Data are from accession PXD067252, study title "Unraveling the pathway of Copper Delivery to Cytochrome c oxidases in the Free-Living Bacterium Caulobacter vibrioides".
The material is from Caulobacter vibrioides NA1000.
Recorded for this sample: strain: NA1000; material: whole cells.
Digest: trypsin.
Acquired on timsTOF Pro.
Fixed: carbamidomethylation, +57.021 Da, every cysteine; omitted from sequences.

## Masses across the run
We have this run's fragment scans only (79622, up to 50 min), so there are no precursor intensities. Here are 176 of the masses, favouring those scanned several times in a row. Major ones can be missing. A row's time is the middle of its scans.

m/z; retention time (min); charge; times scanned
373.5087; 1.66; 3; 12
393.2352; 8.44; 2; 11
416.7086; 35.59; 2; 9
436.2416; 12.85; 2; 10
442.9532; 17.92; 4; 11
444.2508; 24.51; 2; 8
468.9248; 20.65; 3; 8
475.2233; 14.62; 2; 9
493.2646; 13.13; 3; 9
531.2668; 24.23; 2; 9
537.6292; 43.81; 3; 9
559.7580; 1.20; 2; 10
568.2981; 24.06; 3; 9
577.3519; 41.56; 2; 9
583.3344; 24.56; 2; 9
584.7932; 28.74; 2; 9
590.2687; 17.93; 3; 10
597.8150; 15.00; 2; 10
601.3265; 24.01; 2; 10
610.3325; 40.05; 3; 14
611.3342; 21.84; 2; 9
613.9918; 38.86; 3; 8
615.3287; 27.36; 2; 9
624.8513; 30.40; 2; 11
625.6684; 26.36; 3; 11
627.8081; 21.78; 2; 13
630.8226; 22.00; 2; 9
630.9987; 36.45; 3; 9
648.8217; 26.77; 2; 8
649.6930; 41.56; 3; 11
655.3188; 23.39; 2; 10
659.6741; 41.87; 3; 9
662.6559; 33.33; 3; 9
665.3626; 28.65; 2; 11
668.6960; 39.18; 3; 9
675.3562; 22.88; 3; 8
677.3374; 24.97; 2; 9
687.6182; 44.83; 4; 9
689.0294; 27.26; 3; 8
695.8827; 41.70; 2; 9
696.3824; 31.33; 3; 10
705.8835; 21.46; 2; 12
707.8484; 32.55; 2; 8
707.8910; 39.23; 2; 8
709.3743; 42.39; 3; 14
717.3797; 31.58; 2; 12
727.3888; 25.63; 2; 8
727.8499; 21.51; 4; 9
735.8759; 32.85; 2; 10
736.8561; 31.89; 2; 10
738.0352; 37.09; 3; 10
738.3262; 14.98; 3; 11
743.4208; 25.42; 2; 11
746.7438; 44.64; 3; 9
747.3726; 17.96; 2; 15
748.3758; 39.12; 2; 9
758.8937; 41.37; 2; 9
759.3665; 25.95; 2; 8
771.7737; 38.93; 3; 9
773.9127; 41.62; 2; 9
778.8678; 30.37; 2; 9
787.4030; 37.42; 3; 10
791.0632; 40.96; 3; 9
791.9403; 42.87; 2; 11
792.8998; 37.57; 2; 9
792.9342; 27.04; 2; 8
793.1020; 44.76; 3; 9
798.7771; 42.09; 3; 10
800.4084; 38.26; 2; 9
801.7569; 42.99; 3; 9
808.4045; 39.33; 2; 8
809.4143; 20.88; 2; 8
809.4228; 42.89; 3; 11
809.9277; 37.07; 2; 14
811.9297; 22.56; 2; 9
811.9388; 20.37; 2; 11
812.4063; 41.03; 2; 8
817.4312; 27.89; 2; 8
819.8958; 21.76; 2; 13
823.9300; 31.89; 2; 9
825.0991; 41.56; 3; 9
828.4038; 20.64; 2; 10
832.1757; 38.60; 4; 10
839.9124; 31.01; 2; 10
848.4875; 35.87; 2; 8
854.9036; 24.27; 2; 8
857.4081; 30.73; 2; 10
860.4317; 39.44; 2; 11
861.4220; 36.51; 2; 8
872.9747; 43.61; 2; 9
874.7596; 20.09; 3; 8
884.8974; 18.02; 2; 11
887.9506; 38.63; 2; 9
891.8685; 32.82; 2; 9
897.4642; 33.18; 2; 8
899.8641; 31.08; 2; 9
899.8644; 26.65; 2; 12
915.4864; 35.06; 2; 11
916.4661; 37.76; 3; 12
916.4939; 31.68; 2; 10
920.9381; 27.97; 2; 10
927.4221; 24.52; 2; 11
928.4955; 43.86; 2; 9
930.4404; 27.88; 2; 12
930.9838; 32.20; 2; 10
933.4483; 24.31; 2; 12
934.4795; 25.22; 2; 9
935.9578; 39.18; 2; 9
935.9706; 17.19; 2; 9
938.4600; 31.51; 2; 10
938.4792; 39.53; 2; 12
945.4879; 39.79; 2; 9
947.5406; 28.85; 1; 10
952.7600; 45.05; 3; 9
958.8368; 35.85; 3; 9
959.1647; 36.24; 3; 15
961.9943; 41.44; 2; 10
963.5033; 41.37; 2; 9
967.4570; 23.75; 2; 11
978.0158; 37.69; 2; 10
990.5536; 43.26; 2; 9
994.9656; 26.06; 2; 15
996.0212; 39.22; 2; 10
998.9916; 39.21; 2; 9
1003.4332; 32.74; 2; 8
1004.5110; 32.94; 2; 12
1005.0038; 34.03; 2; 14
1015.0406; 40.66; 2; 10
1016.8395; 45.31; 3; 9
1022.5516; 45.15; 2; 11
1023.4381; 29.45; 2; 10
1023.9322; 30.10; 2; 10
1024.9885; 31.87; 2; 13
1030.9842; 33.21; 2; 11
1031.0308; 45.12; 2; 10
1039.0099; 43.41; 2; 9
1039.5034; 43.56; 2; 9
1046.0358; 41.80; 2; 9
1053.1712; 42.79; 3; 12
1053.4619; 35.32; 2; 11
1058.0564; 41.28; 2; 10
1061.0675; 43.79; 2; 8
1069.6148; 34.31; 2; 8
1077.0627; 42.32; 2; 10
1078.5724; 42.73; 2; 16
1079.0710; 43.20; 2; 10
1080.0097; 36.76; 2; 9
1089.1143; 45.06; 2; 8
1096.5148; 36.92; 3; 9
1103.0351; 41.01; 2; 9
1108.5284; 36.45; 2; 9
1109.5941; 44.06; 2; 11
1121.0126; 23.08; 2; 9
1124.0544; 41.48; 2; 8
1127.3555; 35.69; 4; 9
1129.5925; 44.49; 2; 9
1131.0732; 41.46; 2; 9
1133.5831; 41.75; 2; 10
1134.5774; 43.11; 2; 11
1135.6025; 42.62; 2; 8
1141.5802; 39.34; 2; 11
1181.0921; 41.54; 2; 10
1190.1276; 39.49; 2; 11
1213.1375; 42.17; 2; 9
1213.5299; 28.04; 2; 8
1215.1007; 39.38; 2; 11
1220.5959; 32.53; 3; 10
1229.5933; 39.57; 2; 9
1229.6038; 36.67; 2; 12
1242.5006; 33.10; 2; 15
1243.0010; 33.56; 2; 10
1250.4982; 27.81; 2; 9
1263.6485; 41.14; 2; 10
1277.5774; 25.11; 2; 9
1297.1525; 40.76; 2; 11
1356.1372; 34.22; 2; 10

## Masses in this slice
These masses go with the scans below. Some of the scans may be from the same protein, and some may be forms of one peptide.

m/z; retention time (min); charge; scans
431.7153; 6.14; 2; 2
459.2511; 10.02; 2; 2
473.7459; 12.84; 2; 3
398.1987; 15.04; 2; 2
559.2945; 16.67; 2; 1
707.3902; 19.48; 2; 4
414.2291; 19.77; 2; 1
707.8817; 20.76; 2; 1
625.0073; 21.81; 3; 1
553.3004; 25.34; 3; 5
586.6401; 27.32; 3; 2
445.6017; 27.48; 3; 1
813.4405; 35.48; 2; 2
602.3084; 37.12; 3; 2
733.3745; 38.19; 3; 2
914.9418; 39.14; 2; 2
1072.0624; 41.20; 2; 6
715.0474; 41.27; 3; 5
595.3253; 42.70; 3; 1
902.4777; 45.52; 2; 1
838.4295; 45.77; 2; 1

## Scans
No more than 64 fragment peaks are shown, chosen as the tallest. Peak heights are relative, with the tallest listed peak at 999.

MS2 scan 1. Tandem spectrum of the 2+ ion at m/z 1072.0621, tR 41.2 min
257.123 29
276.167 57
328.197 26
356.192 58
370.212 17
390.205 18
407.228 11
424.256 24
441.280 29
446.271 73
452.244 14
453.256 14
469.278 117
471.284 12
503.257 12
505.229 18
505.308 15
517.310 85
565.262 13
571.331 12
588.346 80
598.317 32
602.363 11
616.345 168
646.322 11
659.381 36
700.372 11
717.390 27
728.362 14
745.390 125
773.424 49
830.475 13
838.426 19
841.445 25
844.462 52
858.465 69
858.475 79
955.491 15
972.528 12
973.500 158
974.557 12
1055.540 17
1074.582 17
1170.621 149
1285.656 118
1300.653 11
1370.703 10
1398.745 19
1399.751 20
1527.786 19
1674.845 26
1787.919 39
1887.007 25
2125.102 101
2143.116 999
Best match: AGQVLFELDPTQANAAAGITR
How sure: firm
Source protein: Membrane fusion protein (MFP) family protein (rsaE, A0A0H3C6E1)
Peak assignments:
257.123	b_3
276.167	y_2
328.197	a_4
356.192	b_4
390.205	int(LFE)
441.280	a_5
446.271	y_4
452.244	b_5-NH3
469.278	b_5
505.229	int(FELD)
517.310	y_5
571.331	y_6-NH3
588.346	y_6
616.345	b_6
659.381	y_7
717.390	a_7
728.362	b_7-NH3
745.390	b_7
773.424	y_8
830.475	a_8
841.445	b_8-NH3
844.462	y_9
858.475	b_8
955.491	b_9-H2O
972.528	y_10
973.500	b_9
1170.621	y_12
1285.656	y_13
1370.703	b_13
1398.745	y_14
1399.751	y_14 iso1
1527.786	y_15
1674.845	y_16
1787.919	y_17
1887.007	y_18
2143.116	precursor

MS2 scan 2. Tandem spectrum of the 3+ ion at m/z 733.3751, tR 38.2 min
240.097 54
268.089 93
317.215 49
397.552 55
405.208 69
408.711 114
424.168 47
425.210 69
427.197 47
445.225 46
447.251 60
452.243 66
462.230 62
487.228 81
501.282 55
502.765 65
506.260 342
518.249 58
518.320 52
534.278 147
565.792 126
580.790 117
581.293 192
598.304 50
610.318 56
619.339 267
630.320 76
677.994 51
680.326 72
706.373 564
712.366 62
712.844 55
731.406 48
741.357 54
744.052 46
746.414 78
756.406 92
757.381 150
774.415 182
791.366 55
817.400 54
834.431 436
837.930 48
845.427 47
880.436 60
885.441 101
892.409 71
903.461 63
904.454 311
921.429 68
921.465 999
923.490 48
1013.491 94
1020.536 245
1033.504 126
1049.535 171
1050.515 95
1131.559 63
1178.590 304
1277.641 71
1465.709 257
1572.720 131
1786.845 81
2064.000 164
Best match: QIKQEFFEQVSQSITETR
How sure: firm
Source protein: Membrane fusion protein (MFP) family protein (rsaE, A0A0H3C6E1)
Peak assignments:
405.208	y_3
408.711	y_7-H2O 2+
452.243	b_7-H2O 2+
506.260	y_4
565.792	y_10-H2O 2+
580.790	b_9-H2O 2+
581.293	b_9-NH3 2+
610.318	b_5-NH3
619.339	y_5
630.320	b_10-H2O 2+
706.373	y_6
712.844	y_12 2+
746.414	a_6
756.406	b_6-H2O
757.381	b_6-NH3
774.415	b_6
817.400	y_7-NH3
834.431	y_7
837.930	b_14-H2O 2+
903.461	b_7-H2O
904.454	b_7-NH3
921.465	b_7
1020.536	y_9
1033.504	b_8-NH3
1050.515	b_8
1131.559	y_10-NH3
1178.590	b_9
1277.641	b_10

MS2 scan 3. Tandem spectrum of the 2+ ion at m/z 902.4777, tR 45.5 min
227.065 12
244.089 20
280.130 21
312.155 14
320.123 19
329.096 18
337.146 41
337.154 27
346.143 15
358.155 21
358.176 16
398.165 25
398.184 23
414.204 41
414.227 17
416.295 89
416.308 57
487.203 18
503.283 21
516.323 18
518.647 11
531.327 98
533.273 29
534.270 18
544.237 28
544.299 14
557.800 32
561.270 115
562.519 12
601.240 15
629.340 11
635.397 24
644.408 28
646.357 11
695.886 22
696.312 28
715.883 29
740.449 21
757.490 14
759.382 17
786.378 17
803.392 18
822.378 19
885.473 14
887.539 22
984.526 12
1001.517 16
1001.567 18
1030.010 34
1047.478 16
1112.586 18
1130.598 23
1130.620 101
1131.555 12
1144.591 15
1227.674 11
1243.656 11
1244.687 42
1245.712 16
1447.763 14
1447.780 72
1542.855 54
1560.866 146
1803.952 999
Best match: DQLGFIEDELIDLRK
How sure: firm
Source protein: Membrane fusion protein (MFP) family protein (rsaE, A0A0H3C6E1)
Peak assignments:
227.065	b_2-NH3
244.089	b_2
414.204	b_4
416.295	y_3
487.203	int(IEDE)
531.327	y_4
533.273	a_5
544.237	b_5-NH3
561.270	b_5
644.408	y_5
695.886	y_11 2+
715.883	y_12-NH3 2+
757.490	y_6
786.378	b_7-NH3
803.392	b_7
984.526	y_8-NH3
1001.567	y_8
1047.478	b_9
1112.586	y_9-H2O
1130.598	y_9
1447.780	y_12
1542.855	y_13-H2O
1560.866	y_13
1803.952	precursor

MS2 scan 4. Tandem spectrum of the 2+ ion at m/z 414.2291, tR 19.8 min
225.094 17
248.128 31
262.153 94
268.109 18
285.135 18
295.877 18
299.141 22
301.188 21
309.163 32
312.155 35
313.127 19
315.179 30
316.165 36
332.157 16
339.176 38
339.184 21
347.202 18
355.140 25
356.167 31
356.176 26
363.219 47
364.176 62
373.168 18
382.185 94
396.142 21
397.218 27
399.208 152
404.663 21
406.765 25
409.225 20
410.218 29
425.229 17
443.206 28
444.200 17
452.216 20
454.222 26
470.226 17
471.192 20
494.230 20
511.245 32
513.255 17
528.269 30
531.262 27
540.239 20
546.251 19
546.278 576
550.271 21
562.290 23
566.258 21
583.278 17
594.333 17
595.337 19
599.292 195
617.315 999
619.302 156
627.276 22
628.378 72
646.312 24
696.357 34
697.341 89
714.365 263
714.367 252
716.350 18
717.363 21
Best match: LPAFHSR
How sure: firm
Source protein: Membrane fusion protein (MFP) family protein (rsaE, A0A0H3C6E1)
Peak assignments:
262.153	y_2
285.135	int(FH)
309.163	y_5 2+
316.165	int(PAF)
382.185	y_3-NH3
399.208	y_3
443.206	int(AFHS)
528.269	y_4-H2O
546.278	y_4
617.315	y_5
696.357	y_6-H2O
697.341	y_6-NH3
714.367	y_6

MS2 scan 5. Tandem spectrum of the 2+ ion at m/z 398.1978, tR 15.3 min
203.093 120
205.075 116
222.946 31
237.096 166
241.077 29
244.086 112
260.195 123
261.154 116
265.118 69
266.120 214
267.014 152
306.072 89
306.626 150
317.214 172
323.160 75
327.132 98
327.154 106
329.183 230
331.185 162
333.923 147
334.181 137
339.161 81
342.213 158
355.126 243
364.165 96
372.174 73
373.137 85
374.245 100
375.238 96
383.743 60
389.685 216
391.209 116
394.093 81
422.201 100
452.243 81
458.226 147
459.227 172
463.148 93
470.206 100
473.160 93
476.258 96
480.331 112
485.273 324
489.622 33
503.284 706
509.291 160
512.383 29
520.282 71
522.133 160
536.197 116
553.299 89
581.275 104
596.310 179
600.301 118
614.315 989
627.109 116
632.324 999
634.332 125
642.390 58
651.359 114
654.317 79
Best match: YEEGGLK
How sure: firm
Source protein: Phosphoglycerate mutase (CCNA_02152, A0A0H3C9Z2)
Peak assignments:
260.195	y_2
265.118	a_2
317.214	y_3
373.137	int(EEGG)
374.245	y_4
389.685	precursor-NH3 2+
485.273	y_5-H2O
503.284	y_5
536.197	b_5
614.315	y_6-H2O
632.324	y_6

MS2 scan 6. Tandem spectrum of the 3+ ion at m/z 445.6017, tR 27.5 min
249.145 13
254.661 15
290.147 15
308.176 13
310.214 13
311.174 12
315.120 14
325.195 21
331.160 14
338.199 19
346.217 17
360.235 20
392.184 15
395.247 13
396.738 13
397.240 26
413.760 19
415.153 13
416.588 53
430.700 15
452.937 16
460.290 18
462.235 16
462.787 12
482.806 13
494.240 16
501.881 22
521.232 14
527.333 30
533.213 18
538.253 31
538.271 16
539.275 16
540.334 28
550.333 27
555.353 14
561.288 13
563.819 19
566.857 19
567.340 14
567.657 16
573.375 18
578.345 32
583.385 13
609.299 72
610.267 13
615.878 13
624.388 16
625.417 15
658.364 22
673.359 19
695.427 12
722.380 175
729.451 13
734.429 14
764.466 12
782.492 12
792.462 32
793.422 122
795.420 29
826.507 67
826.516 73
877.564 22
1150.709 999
Best match: SPPARPGVITLAR
How sure: firm
Source protein: Phosphoglycerate mutase (CCNA_02152, A0A0H3C9Z2)
Peak assignments:
413.760	y_8 2+
460.290	y_4
482.806	y_9-H2O 2+
527.333	y_10 2+
566.857	y_11-H2O 2+
567.340	y_11-NH3 2+
573.375	y_5
578.345	int(PARPGV)
615.878	y_12-NH3 2+
624.388	y_12 2+
826.516	y_8
1150.709	y_11

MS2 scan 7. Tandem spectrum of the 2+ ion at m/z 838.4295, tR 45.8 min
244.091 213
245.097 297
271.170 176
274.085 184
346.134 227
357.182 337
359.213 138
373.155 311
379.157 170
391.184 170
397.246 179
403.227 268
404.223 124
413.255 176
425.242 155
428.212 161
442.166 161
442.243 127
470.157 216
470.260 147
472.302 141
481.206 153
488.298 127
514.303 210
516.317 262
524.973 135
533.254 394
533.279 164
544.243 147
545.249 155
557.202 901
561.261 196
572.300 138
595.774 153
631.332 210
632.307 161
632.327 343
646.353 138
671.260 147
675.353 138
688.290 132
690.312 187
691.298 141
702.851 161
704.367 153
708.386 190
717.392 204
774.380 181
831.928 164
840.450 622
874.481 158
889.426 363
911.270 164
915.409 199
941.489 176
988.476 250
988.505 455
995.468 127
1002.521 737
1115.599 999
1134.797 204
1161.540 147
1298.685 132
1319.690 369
Compared with scan 3, the neutral mass is about 128.10 Da lighter. Recurring here: scan 3's b_2 and b_5. Moved by the same mass: that scan's y_4 to 403.227 (y_3 here), y_5 to 516.317 (y_4 here), y_9 to 1002.521 (y_8 here), y_12 to 1319.690 (y_11 here).
Best match: DQLGFIEDELIDLR
How sure: good
Source protein: Membrane fusion protein (MFP) family protein (rsaE, A0A0H3C6E1)
Peak assignments:
244.091	b_2
357.182	b_3
403.227	y_3
516.317	y_4
544.243	b_5-NH3
561.261	b_5
708.386	y_12-NH3 2+
1002.521	y_8
1115.599	y_9
1319.690	y_11

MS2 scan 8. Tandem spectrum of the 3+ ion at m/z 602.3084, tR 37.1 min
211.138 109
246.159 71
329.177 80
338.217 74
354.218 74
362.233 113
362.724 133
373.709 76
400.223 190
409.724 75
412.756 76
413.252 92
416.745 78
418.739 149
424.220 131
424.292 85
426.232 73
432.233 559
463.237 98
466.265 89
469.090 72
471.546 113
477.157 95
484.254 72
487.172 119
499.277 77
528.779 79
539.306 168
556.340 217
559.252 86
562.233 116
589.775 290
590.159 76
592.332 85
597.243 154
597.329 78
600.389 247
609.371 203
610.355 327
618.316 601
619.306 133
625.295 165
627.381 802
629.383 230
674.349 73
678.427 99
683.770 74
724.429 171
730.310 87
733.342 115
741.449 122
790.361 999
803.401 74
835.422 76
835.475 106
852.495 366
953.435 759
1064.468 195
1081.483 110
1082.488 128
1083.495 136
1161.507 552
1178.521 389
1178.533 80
Best match: KVTLNAPQYGDWWAR
How sure: firm
Source protein: Phosphoglycerate mutase (CCNA_02152, A0A0H3C9Z2)
Peak assignments:
246.159	y_2
362.724	b_7 2+
424.292	b_4-H2O
432.233	y_3
499.277	b_9-H2O 2+
556.340	b_5
589.775	y_9 2+
609.371	b_6-H2O
610.355	b_6-NH3
618.316	y_4
625.295	y_10 2+
627.381	b_6
724.429	b_7
733.342	y_5
790.361	y_6
835.475	b_8-NH3
852.495	b_8
953.435	y_7
1064.468	y_8-NH3
1081.483	y_8
1082.488	y_8 iso1
1083.495	y_8 iso2
1161.507	y_9-NH3
1178.533	y_9

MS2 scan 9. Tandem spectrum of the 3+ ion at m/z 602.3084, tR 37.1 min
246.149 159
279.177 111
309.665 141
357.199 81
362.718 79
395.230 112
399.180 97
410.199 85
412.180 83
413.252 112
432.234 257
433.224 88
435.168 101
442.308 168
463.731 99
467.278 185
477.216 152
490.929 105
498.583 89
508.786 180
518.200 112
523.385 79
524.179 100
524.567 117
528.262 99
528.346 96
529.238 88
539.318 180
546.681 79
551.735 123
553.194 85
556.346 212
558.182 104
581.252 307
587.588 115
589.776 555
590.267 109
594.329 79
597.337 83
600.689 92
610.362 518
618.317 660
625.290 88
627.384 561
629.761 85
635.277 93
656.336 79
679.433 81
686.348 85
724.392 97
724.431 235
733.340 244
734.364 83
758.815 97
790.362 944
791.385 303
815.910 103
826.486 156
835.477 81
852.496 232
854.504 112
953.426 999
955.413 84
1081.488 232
The same precursor as scan 8 and at about the same time. The peaks in common include that scan's y_3, y_4, y_5, y_6, y_7, y_8, y_9 2+ and y_10 2+.
Best match: KVTLNAPQYGDWWAR
How sure: firm
Source protein: Phosphoglycerate mutase (CCNA_02152, A0A0H3C9Z2)
Peak assignments:
309.665	y_4 2+
362.718	b_7 2+
432.234	y_3
442.308	b_4
477.216	y_7 2+
539.318	b_5-NH3
556.346	b_5
581.252	y_9-NH3 2+
589.776	y_9 2+
610.362	b_6-NH3
618.317	y_4
625.290	y_10 2+
627.384	b_6
724.431	b_7
733.340	y_5
790.362	y_6
815.910	b_14 2+
835.477	b_8-NH3
852.496	b_8
953.426	y_7
1081.488	y_8

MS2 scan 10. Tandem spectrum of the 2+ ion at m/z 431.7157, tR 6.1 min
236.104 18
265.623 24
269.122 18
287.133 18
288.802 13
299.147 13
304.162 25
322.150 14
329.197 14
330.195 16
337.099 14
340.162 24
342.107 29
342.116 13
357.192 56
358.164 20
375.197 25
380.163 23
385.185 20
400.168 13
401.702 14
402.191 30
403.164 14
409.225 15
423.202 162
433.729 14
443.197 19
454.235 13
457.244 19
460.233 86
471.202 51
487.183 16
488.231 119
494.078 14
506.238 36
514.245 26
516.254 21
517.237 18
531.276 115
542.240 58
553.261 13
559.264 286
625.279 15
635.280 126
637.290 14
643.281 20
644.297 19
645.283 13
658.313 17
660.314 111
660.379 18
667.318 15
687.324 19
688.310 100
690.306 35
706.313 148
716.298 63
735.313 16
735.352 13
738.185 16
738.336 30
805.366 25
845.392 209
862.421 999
Best match: RAEMAER
How sure: good
Source protein: ATP synthase subunit b (atpF, Q9AB66)
Peak assignments:
236.104	b_4-NH3 2+
287.133	y_2-NH3
304.162	y_2
329.197	a_3
340.162	b_3-NH3
357.192	b_3
375.197	y_3
403.164	int(AEMA)
423.202	precursor-NH3 2+
460.233	a_4
471.202	b_4-NH3
488.231	b_4
506.238	y_4
542.240	b_5-NH3
559.264	b_5
635.280	y_5
660.314	a_6
688.310	b_6
706.313	y_6
862.421	precursor

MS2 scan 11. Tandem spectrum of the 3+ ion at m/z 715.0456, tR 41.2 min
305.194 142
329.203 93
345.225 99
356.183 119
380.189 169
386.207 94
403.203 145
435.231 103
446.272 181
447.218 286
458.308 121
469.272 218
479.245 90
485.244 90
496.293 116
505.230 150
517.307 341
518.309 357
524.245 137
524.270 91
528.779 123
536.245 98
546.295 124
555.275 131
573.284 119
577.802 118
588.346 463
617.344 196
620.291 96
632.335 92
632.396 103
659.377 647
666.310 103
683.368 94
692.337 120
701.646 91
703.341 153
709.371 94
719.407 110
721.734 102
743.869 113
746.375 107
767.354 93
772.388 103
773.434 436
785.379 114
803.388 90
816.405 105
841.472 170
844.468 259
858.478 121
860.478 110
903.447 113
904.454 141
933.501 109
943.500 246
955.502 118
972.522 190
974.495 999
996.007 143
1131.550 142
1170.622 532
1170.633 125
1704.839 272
Same neutral mass as scan 1, at another charge and at about the same time. Shared peaks include scan 1's y_4, y_5, y_6, y_7, y_8, y_9, y_10 and y_12.
Best match: AGQVLFELDPTQANAAAGITR
How sure: firm
Source protein: Membrane fusion protein (MFP) family protein (rsaE, A0A0H3C6E1)
Peak assignments:
446.272	y_4
469.272	b_5
505.230	int(FELD)
517.307	y_5
528.779	y_11-NH3 2+
588.346	y_6
659.377	y_7
709.371	precursor-NH3 3+
773.434	y_8
844.468	y_9
858.478	b_8
955.502	b_9-H2O
972.522	y_10
1170.622	y_12

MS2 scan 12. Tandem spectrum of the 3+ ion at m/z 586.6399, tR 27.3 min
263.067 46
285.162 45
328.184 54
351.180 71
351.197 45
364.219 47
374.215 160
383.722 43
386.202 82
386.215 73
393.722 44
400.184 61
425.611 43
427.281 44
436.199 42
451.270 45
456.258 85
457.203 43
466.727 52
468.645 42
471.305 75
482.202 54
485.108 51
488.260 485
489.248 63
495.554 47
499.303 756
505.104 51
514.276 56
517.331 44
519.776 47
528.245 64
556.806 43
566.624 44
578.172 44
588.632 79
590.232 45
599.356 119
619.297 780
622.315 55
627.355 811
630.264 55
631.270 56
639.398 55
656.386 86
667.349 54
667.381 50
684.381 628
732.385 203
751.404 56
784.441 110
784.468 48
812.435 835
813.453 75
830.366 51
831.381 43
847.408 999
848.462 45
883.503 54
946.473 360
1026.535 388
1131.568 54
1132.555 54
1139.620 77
Best match: RQTIQGQVDLMNAQR
How sure: firm
Source protein: Membrane fusion protein (MFP) family protein (rsaE, A0A0H3C6E1)
Peak assignments:
285.162	b_2
374.215	y_3
386.215	b_3
400.184	int(GQVD)
456.258	b_8 2+
471.305	a_4
488.260	y_4
499.303	b_4
619.297	y_5
627.355	b_5
656.386	a_6
667.349	b_6-NH3
684.381	b_6
732.385	y_6
784.441	a_7
812.435	b_7
847.408	y_7
946.473	y_8
1026.535	b_9
1131.568	y_10
1139.620	b_10

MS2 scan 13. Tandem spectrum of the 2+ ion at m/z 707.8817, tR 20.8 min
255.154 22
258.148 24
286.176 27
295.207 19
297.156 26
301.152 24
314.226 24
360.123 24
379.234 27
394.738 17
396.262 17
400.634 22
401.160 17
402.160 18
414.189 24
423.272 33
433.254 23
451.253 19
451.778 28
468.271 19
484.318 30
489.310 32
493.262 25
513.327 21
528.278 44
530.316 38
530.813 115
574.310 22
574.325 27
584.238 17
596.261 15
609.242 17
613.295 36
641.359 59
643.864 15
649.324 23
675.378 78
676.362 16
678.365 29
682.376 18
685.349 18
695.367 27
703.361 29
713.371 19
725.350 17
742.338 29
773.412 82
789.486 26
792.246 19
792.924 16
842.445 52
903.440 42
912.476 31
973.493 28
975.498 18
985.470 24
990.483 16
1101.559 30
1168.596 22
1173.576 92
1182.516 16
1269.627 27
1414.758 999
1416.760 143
Best match: KIAQAEAQ[+0.9840]AAADVK
How sure: tentative
Source protein: ATP synthase subunit b (atpF, Q9AB66), if the peptide is right
Peak assignments:
423.272	b_4-H2O
574.325	y_6
641.359	b_6
685.349	y_7-H2O
695.367	b_7-NH3
703.361	y_7
903.440	y_9
912.476	b_9
1173.576	y_12
1269.627	y_13-NH3
1414.758	precursor

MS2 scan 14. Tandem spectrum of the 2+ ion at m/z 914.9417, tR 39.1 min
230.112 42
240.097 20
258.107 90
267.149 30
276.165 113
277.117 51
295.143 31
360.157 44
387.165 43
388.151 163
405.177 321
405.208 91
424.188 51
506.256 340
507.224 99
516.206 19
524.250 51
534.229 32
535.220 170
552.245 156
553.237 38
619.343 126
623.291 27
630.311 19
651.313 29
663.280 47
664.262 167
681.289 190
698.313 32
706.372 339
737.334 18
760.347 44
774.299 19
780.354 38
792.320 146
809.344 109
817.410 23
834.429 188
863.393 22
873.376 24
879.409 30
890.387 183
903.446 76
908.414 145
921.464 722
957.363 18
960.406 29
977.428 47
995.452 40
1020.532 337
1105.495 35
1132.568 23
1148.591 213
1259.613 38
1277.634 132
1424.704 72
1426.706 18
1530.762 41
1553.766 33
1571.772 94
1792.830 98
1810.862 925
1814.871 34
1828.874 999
Against scan 2, this peptide measures about 369.23 Da lighter. Recurring here: scan 2's y_3, y_4, y_5, y_6, y_7 and y_9. Shifted by that mass: scan 2's b_6 to 405.177 (b_3 here), b_8 to 681.289 (b_5 here), b_9 to 809.344 (b_6 here), b_10 to 908.414 (b_7 here).
Best match: QEFFEQVSQSITETR
How sure: firm
Source protein: Membrane fusion protein (MFP) family protein (rsaE, A0A0H3C6E1)
Peak assignments:
230.112	a_2
240.097	b_2-H2O
258.107	b_2
267.149	int(FF-CO)
276.165	y_2
277.117	int(EF)
295.143	int(FF)
387.165	b_3-H2O
388.151	b_3-NH3
405.177	b_3
405.208	y_3
424.188	int(EFF)
506.256	y_4
524.250	a_4
534.229	b_4-H2O
535.220	b_4-NH3
552.245	b_4
619.343	y_5
630.311	y_11-H2O 2+
663.280	b_5-H2O
664.262	b_5-NH3
681.289	b_5
706.372	y_6
792.320	b_6-NH3
809.344	b_6
817.410	y_7-NH3
834.429	y_7
903.446	y_8-H2O
908.414	b_7
921.464	y_8
977.428	b_8-H2O
995.452	b_8
1020.532	y_9
1105.495	b_9-H2O
1148.591	y_10
1259.613	y_11-H2O
1277.634	y_11
1424.704	y_12
1553.766	y_13-H2O
1571.772	y_13
1828.874	precursor

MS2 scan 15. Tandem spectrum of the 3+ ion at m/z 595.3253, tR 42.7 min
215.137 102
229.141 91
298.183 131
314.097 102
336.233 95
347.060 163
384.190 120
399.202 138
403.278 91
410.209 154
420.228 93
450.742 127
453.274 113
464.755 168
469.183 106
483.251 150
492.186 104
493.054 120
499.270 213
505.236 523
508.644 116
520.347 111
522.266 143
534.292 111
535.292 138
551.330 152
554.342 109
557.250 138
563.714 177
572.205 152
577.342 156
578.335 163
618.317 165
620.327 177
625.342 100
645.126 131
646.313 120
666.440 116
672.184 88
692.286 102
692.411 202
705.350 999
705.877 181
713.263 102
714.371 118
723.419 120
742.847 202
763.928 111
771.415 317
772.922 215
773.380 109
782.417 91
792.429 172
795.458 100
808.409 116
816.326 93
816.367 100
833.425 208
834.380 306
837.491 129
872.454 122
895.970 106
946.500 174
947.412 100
Best match: EIPILNGTIQSLSQDR
How sure: good
Source protein: Membrane fusion protein (MFP) family protein (rsaE, A0A0H3C6E1)
Peak assignments:
215.137	a_2
453.274	b_4
464.755	y_8-H2O 2+
505.236	y_4
618.317	y_5
705.350	y_6
714.371	y_13-NH3 2+
771.415	y_14 2+
833.425	y_7
946.500	y_8

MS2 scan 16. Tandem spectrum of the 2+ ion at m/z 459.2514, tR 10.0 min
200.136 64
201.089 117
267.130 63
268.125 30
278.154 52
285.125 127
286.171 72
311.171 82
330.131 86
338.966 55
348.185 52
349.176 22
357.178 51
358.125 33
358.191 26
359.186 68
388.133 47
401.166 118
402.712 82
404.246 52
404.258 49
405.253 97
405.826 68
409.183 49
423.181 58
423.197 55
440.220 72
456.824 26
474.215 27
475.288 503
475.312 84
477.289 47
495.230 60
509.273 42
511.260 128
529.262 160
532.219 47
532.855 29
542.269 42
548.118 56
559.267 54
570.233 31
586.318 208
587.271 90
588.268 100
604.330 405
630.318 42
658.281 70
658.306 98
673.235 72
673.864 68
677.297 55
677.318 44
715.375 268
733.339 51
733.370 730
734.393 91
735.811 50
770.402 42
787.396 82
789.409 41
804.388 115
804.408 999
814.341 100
Best match: LAEEAKEK
How sure: firm
Source protein: ATP synthase subunit b (atpF, Q9AB66)
Peak assignments:
286.171	a_3
330.131	int(AEE)
358.191	y_6-H2O 2+
401.166	int(AEEA)
402.712	y_7 2+
404.246	y_3
475.288	y_4
586.318	y_5-H2O
604.330	y_5
733.370	y_6
804.408	y_7

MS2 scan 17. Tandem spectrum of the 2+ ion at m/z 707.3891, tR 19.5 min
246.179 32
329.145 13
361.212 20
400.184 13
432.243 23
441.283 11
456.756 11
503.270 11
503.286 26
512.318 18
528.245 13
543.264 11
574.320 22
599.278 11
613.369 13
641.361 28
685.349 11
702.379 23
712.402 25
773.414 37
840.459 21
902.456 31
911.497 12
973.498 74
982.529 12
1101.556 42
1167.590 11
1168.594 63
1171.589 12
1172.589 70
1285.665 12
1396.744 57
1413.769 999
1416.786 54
Best match: KIAQAEAQAAADVK
How sure: firm
Source protein: ATP synthase subunit b (atpF, Q9AB66)
Peak assignments:
246.179	y_2
329.145	int(QAE)
361.212	y_3
400.184	int(AQAE)
432.243	y_4
441.283	b_4
503.286	y_5
512.318	b_5
574.320	y_6
613.369	a_6
641.361	b_6
685.349	y_7-NH3
702.379	y_7
712.402	b_7
773.414	y_8
840.459	b_8
902.456	y_9
911.497	b_9
973.498	y_10
982.529	b_10
1101.556	y_11
1168.594	b_12
1172.589	y_12
1285.665	y_13
1413.769	precursor

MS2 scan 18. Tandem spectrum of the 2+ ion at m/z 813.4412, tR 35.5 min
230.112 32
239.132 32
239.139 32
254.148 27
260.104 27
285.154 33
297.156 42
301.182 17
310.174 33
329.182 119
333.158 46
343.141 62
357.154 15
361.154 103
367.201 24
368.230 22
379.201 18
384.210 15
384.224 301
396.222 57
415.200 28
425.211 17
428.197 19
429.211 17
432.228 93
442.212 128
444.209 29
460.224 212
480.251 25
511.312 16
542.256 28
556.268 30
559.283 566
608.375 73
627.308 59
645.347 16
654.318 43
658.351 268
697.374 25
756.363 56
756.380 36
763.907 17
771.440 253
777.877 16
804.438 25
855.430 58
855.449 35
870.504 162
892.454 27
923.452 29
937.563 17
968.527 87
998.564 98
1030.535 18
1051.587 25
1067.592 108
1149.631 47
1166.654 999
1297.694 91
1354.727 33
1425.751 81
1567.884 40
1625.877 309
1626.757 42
Best match: VTAGMPAQVIVPTGER
How sure: firm
Source protein: Membrane fusion protein (MFP) family protein (rsaE, A0A0H3C6E1)
Peak assignments:
230.112	int(TAG)
254.148	b_3-H2O
260.104	int(AGM)
297.156	int(PAQ)
329.182	b_4
361.154	int(TAGM)
396.222	int(PAQV)
428.197	int(MPAQ)
432.228	a_5
442.212	b_5-H2O
460.224	b_5
542.256	y_5-NH3
559.283	y_5
608.375	int(PAQVIV)
658.351	y_6
756.363	b_8
763.907	y_15 2+
771.440	y_7
804.438	precursor-H2O 2+
870.504	y_8
968.527	b_10
998.564	y_9
1051.587	y_10-H2O
1067.592	b_11
1149.631	y_11-NH3
1166.654	y_11
1297.694	y_12
1354.727	y_13
1425.751	y_14
1625.877	precursor

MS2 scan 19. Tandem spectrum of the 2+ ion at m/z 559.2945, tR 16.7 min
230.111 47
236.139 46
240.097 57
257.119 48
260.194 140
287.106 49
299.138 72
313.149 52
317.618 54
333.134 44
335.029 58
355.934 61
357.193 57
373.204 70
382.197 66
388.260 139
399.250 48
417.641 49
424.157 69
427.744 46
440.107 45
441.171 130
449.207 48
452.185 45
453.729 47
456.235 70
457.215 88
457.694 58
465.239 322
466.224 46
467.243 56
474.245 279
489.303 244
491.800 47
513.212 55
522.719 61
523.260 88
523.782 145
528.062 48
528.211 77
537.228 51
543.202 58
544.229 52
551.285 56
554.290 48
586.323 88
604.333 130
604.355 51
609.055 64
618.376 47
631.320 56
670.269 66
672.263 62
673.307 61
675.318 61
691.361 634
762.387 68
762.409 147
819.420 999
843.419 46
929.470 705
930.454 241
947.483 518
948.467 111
Best match: AVQGASDTQLK
How sure: firm
Source protein: Membrane fusion protein (MFP) family protein (rsaE, A0A0H3C6E1)
Peak assignments:
260.194	y_2
388.260	y_3
465.239	y_9-H2O 2+
474.245	y_9 2+
489.303	y_4
523.782	y_10 2+
586.323	y_5-H2O
604.333	y_5
691.361	y_6
762.409	y_7
819.420	y_8
929.470	y_9-H2O
930.454	y_9-NH3
947.483	y_9

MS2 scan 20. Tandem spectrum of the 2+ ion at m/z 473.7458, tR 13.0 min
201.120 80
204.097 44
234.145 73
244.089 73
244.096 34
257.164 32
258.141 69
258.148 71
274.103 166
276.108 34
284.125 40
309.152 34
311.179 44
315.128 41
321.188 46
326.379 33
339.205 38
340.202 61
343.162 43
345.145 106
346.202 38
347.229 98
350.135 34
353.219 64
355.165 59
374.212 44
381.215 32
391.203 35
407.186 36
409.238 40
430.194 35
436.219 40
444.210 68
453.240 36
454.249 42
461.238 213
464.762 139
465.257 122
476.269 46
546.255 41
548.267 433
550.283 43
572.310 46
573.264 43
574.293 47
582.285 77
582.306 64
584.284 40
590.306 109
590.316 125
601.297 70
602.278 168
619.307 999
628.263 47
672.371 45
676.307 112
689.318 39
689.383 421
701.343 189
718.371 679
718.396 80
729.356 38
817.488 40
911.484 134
Best match: EVVASDAQK
How sure: firm
Source protein: Membrane fusion protein (MFP) family protein (rsaE, A0A0H3C6E1)
Peak assignments:
201.120	a_2
258.148	y_2-NH3
274.103	int(ASD)
315.128	int(DAQ)
346.202	y_3
381.215	b_4-H2O
444.210	y_4-NH3
461.238	y_4
548.267	y_5
601.297	y_6-H2O
602.278	y_6-NH3
619.307	y_6
701.343	y_7-NH3
718.371	y_7
Another precursor seems to contribute: EKVNELSK (2+, m/z 473.76): y_2 234.145, y_3 347.229, y_4 476.269, y_5 590.316, y_6 689.383

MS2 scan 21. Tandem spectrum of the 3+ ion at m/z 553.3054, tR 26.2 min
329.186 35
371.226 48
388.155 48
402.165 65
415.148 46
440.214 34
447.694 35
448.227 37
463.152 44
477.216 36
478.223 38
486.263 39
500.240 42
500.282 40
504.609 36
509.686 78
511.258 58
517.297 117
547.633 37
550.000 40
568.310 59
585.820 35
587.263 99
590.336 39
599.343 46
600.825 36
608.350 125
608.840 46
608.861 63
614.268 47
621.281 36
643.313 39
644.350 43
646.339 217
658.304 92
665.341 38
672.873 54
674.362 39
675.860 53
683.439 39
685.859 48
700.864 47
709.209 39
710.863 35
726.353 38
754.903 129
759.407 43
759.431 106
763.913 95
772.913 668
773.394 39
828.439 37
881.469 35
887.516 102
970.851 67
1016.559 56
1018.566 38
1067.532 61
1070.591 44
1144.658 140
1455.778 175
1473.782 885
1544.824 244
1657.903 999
Compared with scan 16, this peptide measures about 740.41 Da heavier. Shifted by that mass, divided by the ion's charge: scan 16's y_3 to 1144.658 (y_9 here), y_6 to 1473.782 (y_12 here), y_7 to 1544.824 (y_13 here), y_7 2+ to 772.913 (y_13 2+ here).
Best match: LAEEAKEKLEEQIK
How sure: firm
Source protein: ATP synthase subunit b (atpF, Q9AB66)
Peak assignments:
371.226	y_3-NH3
517.297	y_4
547.633	precursor-NH3 3+
599.343	y_10-H2O 2+
608.350	y_10 2+
646.339	y_5
672.873	y_11 2+
759.431	y_6
763.913	y_13-H2O 2+
772.913	y_13 2+
881.469	b_8-H2O
887.516	y_7
1016.559	y_8
1144.658	y_9
1455.778	y_12-H2O
1473.782	y_12
1544.824	y_13
1657.903	precursor

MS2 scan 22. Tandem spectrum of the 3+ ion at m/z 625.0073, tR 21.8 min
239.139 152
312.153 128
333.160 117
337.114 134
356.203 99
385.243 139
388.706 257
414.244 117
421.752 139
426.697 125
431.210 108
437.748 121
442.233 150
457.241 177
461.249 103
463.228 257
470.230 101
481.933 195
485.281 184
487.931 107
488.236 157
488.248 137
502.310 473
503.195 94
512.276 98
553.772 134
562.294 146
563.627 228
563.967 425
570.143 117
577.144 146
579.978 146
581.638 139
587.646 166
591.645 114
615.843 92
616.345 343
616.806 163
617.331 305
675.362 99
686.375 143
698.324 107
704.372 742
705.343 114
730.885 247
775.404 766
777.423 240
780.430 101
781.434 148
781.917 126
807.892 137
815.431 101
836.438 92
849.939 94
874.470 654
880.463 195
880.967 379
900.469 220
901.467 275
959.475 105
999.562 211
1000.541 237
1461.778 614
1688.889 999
Best match: LAEVTEKEVVASDAQKR
How sure: firm
Source protein: Membrane fusion protein (MFP) family protein (rsaE, A0A0H3C6E1)
Peak assignments:
414.244	y_3-NH3
437.748	y_8 2+
442.233	b_8-NH3 2+
485.281	y_4-NH3
488.236	int(TEKE)
502.310	y_4
615.843	y_11 2+
617.331	y_5
704.372	y_6
730.885	y_13 2+
775.404	y_7
780.430	y_14 2+
836.438	y_15-NH3 2+
849.939	b_16 2+
874.470	y_8
880.463	y_16 2+
880.967	y_16 2+ iso1
900.469	b_8
1688.889	y_15

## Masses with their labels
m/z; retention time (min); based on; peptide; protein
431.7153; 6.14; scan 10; RAEMAER; atpF
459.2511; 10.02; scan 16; LAEEAKEK; atpF
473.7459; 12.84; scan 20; EVVASDAQK; rsaE
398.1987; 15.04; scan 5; YEEGGLK; Phosphoglycerate mutase (A0A0H3C9Z2)
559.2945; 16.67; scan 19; AVQGASDTQLK; rsaE
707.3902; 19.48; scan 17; KIAQAEAQAAADVK; atpF
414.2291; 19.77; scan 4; LPAFHSR; rsaE
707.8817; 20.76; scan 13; KIAQAEAQ[+0.9840]AAADVK (only a guess); atpF, if the peptide is right
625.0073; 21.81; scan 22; LAEVTEKEVVASDAQKR; rsaE
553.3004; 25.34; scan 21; LAEEAKEKLEEQIK; atpF
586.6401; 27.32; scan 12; RQTIQGQVDLMNAQR; rsaE
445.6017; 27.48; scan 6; SPPARPGVITLAR; Phosphoglycerate mutase (A0A0H3C9Z2)
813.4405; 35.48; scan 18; VTAGMPAQVIVPTGER; rsaE
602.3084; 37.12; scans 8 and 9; KVTLNAPQYGDWWAR; Phosphoglycerate mutase (A0A0H3C9Z2)
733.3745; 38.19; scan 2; QIKQEFFEQVSQSITETR; rsaE
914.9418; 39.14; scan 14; QEFFEQVSQSITETR; rsaE
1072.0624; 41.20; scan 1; AGQVLFELDPTQANAAAGITR; rsaE
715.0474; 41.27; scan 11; AGQVLFELDPTQANAAAGITR; rsaE
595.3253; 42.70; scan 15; EIPILNGTIQSLSQDR; rsaE
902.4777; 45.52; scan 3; DQLGFIEDELIDLRK; rsaE
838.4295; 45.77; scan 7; DQLGFIEDELIDLR; rsaE

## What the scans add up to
- Scans 1, 2, 3, 4, 7, 11, 12, 14, 15, 18, 19, 20 and 22: 12 peptides of Membrane fusion protein (MFP) family protein (rsaE, A0A0H3C6E1). These scans cover residues 80-100, 153-167, 186-200, 236-246, 249-266, 269-285, 348-370 and 400-415 of its 436 residues.
- Scans 5, 6, 8 and 9: 3 peptides of Phosphoglycerate mutase (CCNA_02152, A0A0H3C9Z2). These scans cover residues 26-38 and 47-68 of its 219 residues.
- Scans 10, 16, 17 and 21: 4 peptides of ATP synthase subunit b (atpF, Q9AB66). These scans cover residues 94-107 and 109-129 of its 169 residues. Scan 13 may belong here too.